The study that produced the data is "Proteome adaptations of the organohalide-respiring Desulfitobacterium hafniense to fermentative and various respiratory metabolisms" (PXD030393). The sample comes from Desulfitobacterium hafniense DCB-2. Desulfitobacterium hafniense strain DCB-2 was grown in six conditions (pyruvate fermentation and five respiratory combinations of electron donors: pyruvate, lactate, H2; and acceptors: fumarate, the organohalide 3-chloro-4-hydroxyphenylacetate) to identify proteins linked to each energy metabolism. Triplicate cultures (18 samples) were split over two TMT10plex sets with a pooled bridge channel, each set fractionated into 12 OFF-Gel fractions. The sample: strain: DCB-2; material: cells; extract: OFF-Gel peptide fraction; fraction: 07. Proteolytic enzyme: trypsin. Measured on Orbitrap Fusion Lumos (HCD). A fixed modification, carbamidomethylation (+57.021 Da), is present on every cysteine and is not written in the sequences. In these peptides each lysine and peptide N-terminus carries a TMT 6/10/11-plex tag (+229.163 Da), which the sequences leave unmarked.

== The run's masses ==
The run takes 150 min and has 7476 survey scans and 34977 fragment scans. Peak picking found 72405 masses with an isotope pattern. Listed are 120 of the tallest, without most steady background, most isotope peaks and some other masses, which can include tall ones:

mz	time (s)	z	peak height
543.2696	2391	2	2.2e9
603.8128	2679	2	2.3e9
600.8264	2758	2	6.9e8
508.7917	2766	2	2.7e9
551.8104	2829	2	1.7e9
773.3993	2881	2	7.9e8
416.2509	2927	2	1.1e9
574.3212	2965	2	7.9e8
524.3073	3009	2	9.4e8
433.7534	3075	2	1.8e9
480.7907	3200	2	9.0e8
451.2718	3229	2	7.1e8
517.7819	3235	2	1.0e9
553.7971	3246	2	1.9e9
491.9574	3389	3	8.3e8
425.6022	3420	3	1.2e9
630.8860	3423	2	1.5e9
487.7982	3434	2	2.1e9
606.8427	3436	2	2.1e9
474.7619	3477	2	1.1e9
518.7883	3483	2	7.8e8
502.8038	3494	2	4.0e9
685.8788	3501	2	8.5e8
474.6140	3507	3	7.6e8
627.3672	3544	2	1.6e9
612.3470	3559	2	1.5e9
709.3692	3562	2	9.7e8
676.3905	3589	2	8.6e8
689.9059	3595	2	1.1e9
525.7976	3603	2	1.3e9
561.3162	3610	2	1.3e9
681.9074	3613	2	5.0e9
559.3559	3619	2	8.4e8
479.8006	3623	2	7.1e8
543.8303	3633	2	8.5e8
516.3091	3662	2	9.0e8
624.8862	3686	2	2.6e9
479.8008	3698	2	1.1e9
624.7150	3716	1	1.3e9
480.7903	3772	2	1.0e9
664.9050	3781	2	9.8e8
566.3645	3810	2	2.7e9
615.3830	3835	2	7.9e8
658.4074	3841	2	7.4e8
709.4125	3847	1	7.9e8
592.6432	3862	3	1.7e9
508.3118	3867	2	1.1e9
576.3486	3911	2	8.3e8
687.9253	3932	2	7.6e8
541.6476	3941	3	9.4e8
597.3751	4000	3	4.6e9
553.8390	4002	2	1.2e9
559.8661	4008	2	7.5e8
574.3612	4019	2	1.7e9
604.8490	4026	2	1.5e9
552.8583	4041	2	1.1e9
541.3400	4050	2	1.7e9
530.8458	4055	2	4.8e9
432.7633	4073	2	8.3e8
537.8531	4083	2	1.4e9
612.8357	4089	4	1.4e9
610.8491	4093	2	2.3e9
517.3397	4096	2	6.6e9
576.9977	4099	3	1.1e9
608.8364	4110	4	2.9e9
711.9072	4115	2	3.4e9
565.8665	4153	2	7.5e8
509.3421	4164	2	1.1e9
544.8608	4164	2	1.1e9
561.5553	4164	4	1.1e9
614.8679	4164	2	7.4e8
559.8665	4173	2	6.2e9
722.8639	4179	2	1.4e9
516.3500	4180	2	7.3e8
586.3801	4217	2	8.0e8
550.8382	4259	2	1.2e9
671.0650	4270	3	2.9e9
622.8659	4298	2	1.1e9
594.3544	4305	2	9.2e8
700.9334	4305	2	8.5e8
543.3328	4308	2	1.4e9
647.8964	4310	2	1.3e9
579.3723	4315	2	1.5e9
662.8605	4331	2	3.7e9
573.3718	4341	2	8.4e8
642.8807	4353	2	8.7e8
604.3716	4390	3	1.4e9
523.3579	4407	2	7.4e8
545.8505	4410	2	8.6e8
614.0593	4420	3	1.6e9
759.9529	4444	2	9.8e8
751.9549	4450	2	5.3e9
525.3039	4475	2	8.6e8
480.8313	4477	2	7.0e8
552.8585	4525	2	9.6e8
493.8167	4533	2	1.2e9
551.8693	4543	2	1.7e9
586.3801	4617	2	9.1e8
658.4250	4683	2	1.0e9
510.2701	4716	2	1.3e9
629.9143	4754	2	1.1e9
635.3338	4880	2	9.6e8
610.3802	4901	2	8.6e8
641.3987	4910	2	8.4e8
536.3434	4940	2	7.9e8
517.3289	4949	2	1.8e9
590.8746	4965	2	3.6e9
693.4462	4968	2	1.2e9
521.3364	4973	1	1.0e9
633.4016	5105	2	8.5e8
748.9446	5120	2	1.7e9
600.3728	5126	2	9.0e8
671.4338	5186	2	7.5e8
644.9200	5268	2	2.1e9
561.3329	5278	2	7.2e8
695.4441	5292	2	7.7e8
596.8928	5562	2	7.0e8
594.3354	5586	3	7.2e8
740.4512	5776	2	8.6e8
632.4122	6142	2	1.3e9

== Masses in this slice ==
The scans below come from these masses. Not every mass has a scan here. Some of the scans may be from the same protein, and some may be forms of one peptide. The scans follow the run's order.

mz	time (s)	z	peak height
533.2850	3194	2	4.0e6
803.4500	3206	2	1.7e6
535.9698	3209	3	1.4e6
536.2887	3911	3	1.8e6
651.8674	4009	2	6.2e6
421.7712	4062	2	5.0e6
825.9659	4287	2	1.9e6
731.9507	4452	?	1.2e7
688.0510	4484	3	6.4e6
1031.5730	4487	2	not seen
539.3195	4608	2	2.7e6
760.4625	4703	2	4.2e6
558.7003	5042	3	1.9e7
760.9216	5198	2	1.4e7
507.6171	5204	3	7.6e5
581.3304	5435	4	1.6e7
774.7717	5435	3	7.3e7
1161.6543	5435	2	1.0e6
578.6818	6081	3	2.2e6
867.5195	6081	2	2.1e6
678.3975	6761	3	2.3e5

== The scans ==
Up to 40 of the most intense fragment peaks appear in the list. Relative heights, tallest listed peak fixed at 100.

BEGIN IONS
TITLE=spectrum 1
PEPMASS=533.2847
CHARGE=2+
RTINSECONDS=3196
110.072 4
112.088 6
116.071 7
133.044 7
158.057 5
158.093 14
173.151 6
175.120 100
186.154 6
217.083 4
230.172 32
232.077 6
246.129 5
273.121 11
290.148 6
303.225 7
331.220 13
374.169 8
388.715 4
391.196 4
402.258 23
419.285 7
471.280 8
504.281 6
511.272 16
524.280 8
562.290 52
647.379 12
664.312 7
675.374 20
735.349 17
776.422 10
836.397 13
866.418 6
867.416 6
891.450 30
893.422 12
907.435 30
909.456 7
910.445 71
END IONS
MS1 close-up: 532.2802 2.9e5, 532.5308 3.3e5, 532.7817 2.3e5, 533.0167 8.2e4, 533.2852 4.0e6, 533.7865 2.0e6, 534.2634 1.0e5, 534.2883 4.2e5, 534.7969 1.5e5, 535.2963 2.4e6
Assignment: TACLTDR
Chance of being right: 0.99
Other contenders: none
Peaks accounted for: {"y1+": 175.120, "b3+": 562.290, "tag ion": 230.172, "b6+": 891.450, "b2+": 402.258, "b4+": 675.374, "y6+": 735.349, "y1-NH3+": 158.093, "b1+": 331.220, "a4+": 647.379, "y2-NH3+": 273.121, "b5+": 776.422, "y3-NH3+": 374.169, "prec-H2O++": 524.280, "a1+": 303.225, "imm C(cam)": 133.044, "y5+": 664.312, "y2+": 290.148, "imm R-NH3": 112.088, "internal AC": 232.077, "y4+": 504.281, "internal TD": 217.083, "y3+": 391.196}

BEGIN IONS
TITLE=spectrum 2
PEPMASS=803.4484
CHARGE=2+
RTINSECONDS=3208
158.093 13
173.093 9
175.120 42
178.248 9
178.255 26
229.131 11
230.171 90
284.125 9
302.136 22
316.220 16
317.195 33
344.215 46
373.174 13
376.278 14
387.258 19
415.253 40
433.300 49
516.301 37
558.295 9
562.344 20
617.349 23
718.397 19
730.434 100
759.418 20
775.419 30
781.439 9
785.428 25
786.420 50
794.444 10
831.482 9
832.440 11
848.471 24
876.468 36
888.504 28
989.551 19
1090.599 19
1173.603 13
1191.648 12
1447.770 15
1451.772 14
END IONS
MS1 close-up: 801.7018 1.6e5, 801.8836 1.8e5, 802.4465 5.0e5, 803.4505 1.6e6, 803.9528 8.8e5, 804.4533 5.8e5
Assignment: NATTTGTPAEGK
Chance of being right: 0.99
Other contenders: none
Peaks accounted for: {"y5+": 730.434, "tag ion": 230.171, "y2+": 433.300, "b1+": 344.215, "b2+": 415.253, "b3+": 516.301, "b7+": 876.468, "b6+": 775.419, "y7+": 888.504, "a7+": 848.471, "b4+": 617.349, "y3+": 562.344, "y9+": 1090.599, "b5+": 718.397, "y8+": 989.551, "a2+": 387.258, "a1+": 316.220, "y1+": 376.278, "b10+": 1173.603, "y10+": 1191.648, "prec-H2O++": 794.444, "y6+": 831.482, "internal AT": 173.093}

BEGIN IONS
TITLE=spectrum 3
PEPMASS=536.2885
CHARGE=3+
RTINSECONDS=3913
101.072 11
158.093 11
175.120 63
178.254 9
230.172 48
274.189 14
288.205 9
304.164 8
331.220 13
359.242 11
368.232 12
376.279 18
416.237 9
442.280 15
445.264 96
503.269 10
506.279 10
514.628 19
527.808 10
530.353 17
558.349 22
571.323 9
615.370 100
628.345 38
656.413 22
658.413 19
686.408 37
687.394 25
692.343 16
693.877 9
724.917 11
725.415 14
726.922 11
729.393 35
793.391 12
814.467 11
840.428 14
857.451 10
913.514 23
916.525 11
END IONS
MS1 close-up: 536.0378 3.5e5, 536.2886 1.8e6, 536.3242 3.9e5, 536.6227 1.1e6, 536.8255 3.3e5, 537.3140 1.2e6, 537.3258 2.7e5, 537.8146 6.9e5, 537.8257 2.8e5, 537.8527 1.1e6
Assignment: TNLGAQTGEM[Oxidation]ALR
Chance of being right: 0.99
Other contenders: none
Peaks accounted for: {"b4+": 615.370, "b2+": 445.264, "y1+": 175.120, "tag ion": 230.172, "y6-CH4SO+": 628.345, "b5+": 686.408, "y7-CH4SO+": 729.393, "b3+": 558.349, "a5+": 658.413, "a3+": 530.353, "y6+": 692.343, "y4-CH4SO+": 442.280, "b1+": 331.220, "y7+": 793.391, "imm Q": 101.072, "y1-NH3+": 158.093, "b6+": 814.467, "y3+": 359.242, "y8-CH4SO+": 857.451, "y4+": 506.279, "y2+": 288.205, "y5-CH4SO+": 571.323}

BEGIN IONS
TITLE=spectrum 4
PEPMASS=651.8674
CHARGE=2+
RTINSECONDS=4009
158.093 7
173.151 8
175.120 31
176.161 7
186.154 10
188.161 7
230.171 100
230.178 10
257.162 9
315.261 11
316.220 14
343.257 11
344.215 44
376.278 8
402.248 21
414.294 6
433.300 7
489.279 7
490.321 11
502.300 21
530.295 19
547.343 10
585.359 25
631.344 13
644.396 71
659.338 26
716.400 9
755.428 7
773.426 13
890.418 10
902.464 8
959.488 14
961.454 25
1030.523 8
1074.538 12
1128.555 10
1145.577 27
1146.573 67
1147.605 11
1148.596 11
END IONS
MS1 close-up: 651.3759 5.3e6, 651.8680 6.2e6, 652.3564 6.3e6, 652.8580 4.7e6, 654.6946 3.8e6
Assignment: NWEPGGGK
Chance of being right: 0.99
Other contenders: none
Peaks accounted for: {"tag ion": 230.171, "y5+": 644.396, "b1+": 344.215, "b3+": 659.338, "a2+": 502.300, "b2+": 530.295, "a1+": 316.220, "a3+": 631.344, "y3+": 490.321, "y4+": 547.343, "y1+": 376.278, "y2+": 433.300, "y6-H2O+": 755.428}

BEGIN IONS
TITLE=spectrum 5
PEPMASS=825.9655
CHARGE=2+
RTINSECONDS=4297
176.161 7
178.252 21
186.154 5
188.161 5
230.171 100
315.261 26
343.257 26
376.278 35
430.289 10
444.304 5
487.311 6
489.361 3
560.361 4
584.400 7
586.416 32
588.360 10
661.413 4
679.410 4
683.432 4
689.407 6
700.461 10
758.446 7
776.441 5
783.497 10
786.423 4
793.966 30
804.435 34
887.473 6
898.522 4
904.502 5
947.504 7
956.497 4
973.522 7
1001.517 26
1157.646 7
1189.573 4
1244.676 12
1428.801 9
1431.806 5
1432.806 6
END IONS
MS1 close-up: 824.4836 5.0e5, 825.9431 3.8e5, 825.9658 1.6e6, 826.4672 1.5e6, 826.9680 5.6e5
Assignment: ISGTTDM[Oxidation]NPIK
Chance of being right: 0.99
Other contenders: none
Peaks accounted for: {"tag ion": 230.171, "y1+": 376.278, "b6+": 804.435, "y3+": 586.416, "prec-CH4SO++": 793.966, "b8-CH4SO+": 1001.517, "a1+": 315.261, "b1+": 343.257, "y10-CH4SO+": 1244.676, "b2+": 430.289, "y4+": 700.461, "y5-CH4SO+": 783.497, "b4+": 588.360, "y9-CH4SO+": 1157.646, "b5+": 689.407, "b3+": 487.311, "b7-CH4SO+": 887.473, "a6+": 776.441, "b6-H2O+": 786.423, "a4+": 560.361, "a5+": 661.413, "y4-NH3+": 683.432, "y6-CH4SO+": 898.522, "y2+": 489.361}

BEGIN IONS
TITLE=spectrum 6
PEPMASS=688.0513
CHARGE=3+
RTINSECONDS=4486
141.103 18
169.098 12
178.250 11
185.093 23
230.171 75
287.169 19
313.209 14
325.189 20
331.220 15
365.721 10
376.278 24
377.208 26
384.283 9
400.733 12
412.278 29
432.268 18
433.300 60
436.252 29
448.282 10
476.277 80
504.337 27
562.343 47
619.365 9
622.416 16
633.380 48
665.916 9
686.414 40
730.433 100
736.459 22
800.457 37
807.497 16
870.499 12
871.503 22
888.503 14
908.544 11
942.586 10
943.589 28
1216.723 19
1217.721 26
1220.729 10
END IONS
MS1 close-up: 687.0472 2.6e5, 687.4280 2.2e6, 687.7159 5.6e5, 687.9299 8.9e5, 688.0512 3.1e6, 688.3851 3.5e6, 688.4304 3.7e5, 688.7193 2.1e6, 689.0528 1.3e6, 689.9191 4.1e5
Against scan 2, the neutral mass is about 456.25 Da heavier. Shared peaks include scan 2's y1+, y2+, y3+, y5+ and y7+. Shifted by that mass: that scan's b1+ to 800.457 (b5+ here), b2+ to 871.503 (b6+ here).
Assignment: M[Oxidation]VPLNATTTGTPAEGK
Chance of being right: 0.99
Other contenders: none
Peaks accounted for: {"y5+": 730.433, "b2+": 476.277, "tag ion": 230.171, "y2+": 433.300, "y4+": 633.380, "y3+": 562.343, "b4+": 686.414, "b5+": 800.457, "b2-CH4SO+": 412.278, "b1+": 377.208, "y1+": 376.278, "b5-CH4SO+": 736.459, "b6+": 871.503, "internal PLN": 325.189, "internal PA-CO": 141.103, "b6-CH4SO+": 807.497, "b4-CH4SO+": 622.416, "y7+": 888.503, "internal PA": 169.098, "y7-H2O+": 870.499, "b7-CH4SO+": 908.544, "y5++": 365.721, "a2+": 448.282}

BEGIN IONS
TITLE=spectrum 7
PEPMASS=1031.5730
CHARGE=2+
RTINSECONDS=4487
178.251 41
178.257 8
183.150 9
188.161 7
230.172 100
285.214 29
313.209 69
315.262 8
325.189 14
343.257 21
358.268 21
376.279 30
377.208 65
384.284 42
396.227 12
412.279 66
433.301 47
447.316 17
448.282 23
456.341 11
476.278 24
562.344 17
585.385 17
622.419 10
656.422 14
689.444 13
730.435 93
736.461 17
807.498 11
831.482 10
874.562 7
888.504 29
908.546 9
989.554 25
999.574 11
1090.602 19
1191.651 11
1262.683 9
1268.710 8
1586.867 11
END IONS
Same neutral mass as scan 6, in a different charge state and at about the same time. The peaks in common include scan 6's b1+, b2+, y1+, y2+, y3+, y5+ and y7+.
Assignment: M[Oxidation]VPLNATTTGTPAEGK
Chance of being right: 0.99
Other contenders: none
Peaks accounted for: {"tag ion": 230.172, "y5+": 730.435, "b2-CH4SO+": 412.279, "b1+": 377.208, "y2+": 433.301, "y1+": 376.279, "y7+": 888.504, "y8+": 989.554, "b2+": 476.278, "a2+": 448.282, "y1-H2O+": 358.268, "y9+": 1090.602, "b5-CH4SO+": 736.461, "y3+": 562.344, "internal PLN": 325.189, "internal PLNA": 396.227, "b6-CH4SO+": 807.498, "y14+": 1586.867, "y10+": 1191.651, "prec-CH4SO++": 999.574, "y6+": 831.482, "b4-CH4SO+": 622.419, "b7-CH4SO+": 908.546, "y11+": 1262.683, "b11-CH4SO+": 1268.710}

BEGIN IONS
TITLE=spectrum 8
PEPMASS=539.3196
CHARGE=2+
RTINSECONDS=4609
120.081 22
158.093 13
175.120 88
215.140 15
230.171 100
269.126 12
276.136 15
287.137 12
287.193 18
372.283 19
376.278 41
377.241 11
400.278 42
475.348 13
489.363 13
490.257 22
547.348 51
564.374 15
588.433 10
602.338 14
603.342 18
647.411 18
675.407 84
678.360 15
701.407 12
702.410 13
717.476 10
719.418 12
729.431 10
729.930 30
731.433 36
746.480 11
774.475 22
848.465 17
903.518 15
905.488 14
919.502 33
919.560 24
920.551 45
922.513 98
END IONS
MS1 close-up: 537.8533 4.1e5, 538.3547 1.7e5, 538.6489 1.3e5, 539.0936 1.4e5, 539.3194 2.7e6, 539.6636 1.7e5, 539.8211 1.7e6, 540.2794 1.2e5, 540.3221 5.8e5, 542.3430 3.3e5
Assignment: GIFQVER
Chance of being right: 0.99
Other contenders: none
Peaks accounted for: {"tag ion": 230.171, "y1+": 175.120, "b4+": 675.407, "b3+": 547.348, "b2+": 400.278, "imm F": 120.081, "b5+": 774.475, "a2+": 372.283, "a4+": 647.411, "b1+": 287.193, "y5+": 678.360, "b6+": 903.518, "y1-NH3+": 158.093, "y2-NH3+": 287.137, "a5+": 746.480}

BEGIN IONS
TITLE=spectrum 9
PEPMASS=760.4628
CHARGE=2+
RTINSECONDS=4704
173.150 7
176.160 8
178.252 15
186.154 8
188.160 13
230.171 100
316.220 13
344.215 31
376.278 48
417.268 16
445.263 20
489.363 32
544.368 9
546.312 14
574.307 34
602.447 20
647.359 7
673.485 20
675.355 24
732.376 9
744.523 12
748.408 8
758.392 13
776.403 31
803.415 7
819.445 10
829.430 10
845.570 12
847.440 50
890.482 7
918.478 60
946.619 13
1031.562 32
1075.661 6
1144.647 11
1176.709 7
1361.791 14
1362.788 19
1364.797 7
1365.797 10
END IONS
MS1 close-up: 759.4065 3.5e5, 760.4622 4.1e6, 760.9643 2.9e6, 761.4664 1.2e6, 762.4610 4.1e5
Assignment: NTETTAALLK
Chance of being right: 0.99
Other contenders: none
Peaks accounted for: {"tag ion": 230.171, "b7+": 918.478, "b6+": 847.440, "y1+": 376.278, "b3+": 574.307, "y2+": 489.363, "b8+": 1031.562, "b1+": 344.215, "b5+": 776.403, "b4+": 675.355, "y3+": 602.447, "y4+": 673.485, "b2+": 445.263, "a2+": 417.268, "a3+": 546.312, "b5-H2O+": 758.392, "y7+": 946.619, "a1+": 316.220, "y5+": 744.523, "y6+": 845.570, "b9+": 1144.647, "b6-H2O+": 829.430, "a6+": 819.445, "a5+": 748.408, "a7+": 890.482, "a4+": 647.359, "y9+": 1176.709, "y8+": 1075.661}

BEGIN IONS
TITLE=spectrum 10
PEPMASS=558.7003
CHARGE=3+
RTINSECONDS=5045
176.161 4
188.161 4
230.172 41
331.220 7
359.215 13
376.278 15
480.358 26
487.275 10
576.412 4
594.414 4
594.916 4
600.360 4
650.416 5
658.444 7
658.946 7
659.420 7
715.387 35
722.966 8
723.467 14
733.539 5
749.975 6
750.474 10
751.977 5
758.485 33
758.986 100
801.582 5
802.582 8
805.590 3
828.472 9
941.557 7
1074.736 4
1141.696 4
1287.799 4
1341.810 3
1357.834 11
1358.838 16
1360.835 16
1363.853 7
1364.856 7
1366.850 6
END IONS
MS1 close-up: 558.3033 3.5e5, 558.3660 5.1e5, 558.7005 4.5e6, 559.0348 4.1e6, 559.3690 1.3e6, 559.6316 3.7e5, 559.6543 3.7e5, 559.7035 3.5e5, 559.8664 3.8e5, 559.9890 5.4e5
Assignment: EQLDLLKK
Chance of being right: 0.99
Other contenders: none
Peaks accounted for: {"tag ion": 230.172, "b4+": 715.387, "y4++": 480.358, "y1+": 376.278, "b1+": 359.215, "b2+": 487.275, "b5+": 828.472, "b6+": 941.557, "a1+": 331.220, "y7++ iso1": 658.946, "y7++": 658.444, "y2+": 733.539, "b3+": 600.360, "y6++ iso1": 594.916, "y6++": 594.414, "y5+": 1074.736}

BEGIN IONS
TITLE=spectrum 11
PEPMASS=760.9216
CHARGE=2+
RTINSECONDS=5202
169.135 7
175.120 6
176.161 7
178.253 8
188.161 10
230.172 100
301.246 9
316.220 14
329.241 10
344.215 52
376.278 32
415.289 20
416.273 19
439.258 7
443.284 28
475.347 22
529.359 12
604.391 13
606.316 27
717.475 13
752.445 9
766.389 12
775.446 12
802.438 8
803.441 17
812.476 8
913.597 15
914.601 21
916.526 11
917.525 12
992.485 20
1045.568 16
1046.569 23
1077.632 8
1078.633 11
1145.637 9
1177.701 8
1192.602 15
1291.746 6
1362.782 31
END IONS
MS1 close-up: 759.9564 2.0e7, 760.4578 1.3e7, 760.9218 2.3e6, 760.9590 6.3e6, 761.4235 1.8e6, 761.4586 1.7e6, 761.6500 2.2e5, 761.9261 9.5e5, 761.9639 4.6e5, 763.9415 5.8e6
Assignment: VSLPEGLNYGSR
Chance of being right: 0.99
Other contenders: none
Peaks accounted for: {"tag ion": 230.172, "y9+": 992.485, "b2+": 416.273, "y11+": 1192.602, "y7+": 766.389, "b3+": 529.359, "b1+": 329.241, "a1+": 301.246, "b6+": 812.476, "y1+": 175.120}

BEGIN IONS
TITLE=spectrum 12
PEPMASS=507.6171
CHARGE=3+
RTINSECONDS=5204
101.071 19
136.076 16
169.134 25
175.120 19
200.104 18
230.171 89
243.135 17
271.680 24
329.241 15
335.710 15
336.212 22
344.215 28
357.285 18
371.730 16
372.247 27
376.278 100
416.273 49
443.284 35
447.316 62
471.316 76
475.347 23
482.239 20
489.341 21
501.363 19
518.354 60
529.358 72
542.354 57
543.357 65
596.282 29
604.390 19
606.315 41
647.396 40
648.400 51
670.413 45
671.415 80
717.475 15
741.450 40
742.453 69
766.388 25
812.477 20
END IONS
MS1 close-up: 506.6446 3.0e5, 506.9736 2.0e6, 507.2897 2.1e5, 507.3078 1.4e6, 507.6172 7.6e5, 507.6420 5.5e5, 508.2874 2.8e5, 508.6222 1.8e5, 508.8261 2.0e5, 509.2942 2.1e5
Same neutral mass as scan 11, at another charge and at about the same time. Shared peaks include that scan's b1+, b2+, b3+, b6+, y1+ and y7+.
Assignment: VSLPEGLNYGSR
Chance of being right: 0.99
Other contenders: none
Peaks accounted for: {"tag ion": 230.171, "b3+": 529.358, "b2+": 416.273, "y5+": 596.282, "y7+": 766.388, "b6+": 812.477, "y4+": 482.239, "a3+": 501.363, "y1+": 175.120, "imm Y": 136.076, "b1+": 329.241}

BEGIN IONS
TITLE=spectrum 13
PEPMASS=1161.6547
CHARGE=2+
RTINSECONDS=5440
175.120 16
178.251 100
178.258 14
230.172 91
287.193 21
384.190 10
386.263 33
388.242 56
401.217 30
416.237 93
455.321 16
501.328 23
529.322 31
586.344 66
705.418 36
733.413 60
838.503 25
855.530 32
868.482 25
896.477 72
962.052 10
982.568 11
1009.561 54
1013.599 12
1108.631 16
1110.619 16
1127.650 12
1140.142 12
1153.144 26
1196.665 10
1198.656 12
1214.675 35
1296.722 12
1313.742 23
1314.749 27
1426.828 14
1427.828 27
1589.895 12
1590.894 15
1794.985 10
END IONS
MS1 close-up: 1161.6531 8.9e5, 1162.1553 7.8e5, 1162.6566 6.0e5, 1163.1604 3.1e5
Assignment: GELGFYIVSNGTPKPER
Chance of being right: 0.99
Other contenders: none
Peaks accounted for: {"b2+": 416.237, "tag ion": 230.172, "b6+": 896.477, "b4+": 586.344, "b5+": 733.413, "a2+": 388.242, "b7+": 1009.561, "a5+": 705.418, "y9+": 1214.675, "y5+": 855.530, "b3+": 529.322, "y3+": 401.217, "y10+ iso1": 1314.749, "prec-NH3++": 1153.144, "a6+": 868.482, "y5-NH3+": 838.503, "y10+": 1313.742, "a3+": 501.328, "b1+": 287.193, "internal PK": 455.321, "b8+": 1108.631, "y1+": 175.120, "y8-NH3+": 1110.619, "y12+ iso1": 1590.894, "y11+": 1426.828, "y7+": 1013.599, "y12+": 1589.895, "y8+": 1127.650, "y10-NH3+": 1296.722, "y3-NH3+": 384.190, "y9-H2O+": 1196.665}

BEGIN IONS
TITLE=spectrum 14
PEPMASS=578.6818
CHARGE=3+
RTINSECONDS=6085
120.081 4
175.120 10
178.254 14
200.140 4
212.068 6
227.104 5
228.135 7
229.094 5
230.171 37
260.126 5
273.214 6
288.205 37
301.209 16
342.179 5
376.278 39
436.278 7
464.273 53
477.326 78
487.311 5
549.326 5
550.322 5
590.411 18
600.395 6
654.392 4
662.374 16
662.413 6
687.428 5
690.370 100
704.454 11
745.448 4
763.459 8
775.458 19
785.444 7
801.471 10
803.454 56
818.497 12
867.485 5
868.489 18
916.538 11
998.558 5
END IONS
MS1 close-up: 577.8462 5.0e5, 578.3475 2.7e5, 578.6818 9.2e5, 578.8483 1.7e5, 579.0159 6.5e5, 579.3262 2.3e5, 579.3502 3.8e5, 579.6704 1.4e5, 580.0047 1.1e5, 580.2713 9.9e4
Assignment: AYPEILNNLTK
Chance of being right: 0.99
Other contenders: none
Peaks accounted for: {"b4+": 690.370, "y2+": 477.326, "b5+": 803.454, "b2+": 464.273, "y1+": 376.278, "tag ion": 230.171, "a5+": 775.458, "y3+": 590.411, "b1+": 301.209, "a4+": 662.374, "y5+": 818.497, "b6+": 916.538, "y4+": 704.454, "y5-NH3+": 801.471, "internal LN": 228.135, "a2+": 436.278, "b5-H2O+": 785.444, "a1+": 273.214, "internal NN": 229.094, "y4-NH3+": 687.428, "internal PE": 227.104, "internal LNN": 342.179, "internal LN-CO": 200.140}

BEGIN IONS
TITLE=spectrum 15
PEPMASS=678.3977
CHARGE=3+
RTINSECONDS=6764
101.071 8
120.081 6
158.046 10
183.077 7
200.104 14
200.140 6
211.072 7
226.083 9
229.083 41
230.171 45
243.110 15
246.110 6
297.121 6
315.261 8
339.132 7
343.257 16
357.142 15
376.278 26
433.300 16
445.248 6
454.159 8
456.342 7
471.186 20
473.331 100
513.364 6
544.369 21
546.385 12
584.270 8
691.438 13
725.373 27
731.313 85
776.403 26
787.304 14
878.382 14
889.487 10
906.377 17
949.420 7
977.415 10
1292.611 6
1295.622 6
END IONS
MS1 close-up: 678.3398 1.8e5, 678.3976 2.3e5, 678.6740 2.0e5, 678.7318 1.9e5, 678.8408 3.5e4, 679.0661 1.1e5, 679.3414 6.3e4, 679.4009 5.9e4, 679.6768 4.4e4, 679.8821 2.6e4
Assignment: SSSADVLQAAQSLIGK
Chance of being right: 0.90
Other contenders: none
Peaks accounted for: {"tag ion": 230.171, "y1+": 376.278, "b6+": 776.403, "y2+": 433.300, "y3+": 546.385, "b7+": 889.487, "imm Q": 101.071}

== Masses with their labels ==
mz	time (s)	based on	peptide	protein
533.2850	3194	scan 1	TACLTDR	Molybdopterin oxidoreductase (B8FR75)
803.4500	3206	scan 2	NATTTGTPAEGK	YbbR family protein (B8FX10)
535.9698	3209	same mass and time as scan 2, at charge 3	NATTTGTPAEGK	YbbR family protein (B8FX10)
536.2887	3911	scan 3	TNLGAQTGEM[Oxidation]ALR	ABC transporter substrate-binding protein (B8FXD3)
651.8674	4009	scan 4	NWEPGGGK	Molybdopterin oxidoreductase (B8FR75)
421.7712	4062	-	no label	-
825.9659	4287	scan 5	ISGTTDM[Oxidation]NPIK	ABC transporter substrate-binding protein (B8FXD3)
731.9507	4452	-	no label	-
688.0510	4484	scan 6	M[Oxidation]VPLNATTTGTPAEGK	YbbR family protein (B8FX10)
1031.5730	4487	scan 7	M[Oxidation]VPLNATTTGTPAEGK	YbbR family protein (B8FX10)
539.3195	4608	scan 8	GIFQVER	Molybdopterin oxidoreductase (B8FR75)
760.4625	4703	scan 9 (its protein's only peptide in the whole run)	NTETTAALLK	Molybdenum ABC transporter, periplasmic molybdate-binding protein (B8FSP8) (rests on one peptide)
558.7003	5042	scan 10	EQLDLLKK	ABC transporter substrate-binding protein (B8FXD3)
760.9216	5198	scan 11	VSLPEGLNYGSR	YbbR family protein (B8FX10)
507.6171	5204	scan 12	VSLPEGLNYGSR	YbbR family protein (B8FX10)
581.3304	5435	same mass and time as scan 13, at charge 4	GELGFYIVSNGTPKPER	nuoD
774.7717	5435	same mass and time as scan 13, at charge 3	GELGFYIVSNGTPKPER	nuoD
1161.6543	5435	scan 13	GELGFYIVSNGTPKPER	nuoD
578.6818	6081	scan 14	AYPEILNNLTK	YbbR family protein (B8FX10)
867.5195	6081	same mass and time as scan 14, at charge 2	AYPEILNNLTK	YbbR family protein (B8FX10)
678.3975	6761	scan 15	SSSADVLQAAQSLIGK	ABC transporter substrate-binding protein (B8FXD3)

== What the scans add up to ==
- Scans 1, 4 and 8: 3 peptides of Molybdopterin oxidoreductase (Dhaf_1950, B8FR75). These scans cover residues 121-128, 636-642 and 781-787 of its 858 residues.
- Scans 2, 6, 7, 11, 12 and 14: 4 peptides of YbbR family protein (Dhaf_0833, B8FX10). These scans cover residues 229-244, 294-305 and 352-362 of its 437 residues.
- Scans 3, 5, 10 and 15: 4 peptides of ABC transporter substrate-binding protein (Dhaf_2828, B8FXD3). These scans cover residues 157-175, 218-233 and 284-296 of its 341 residues.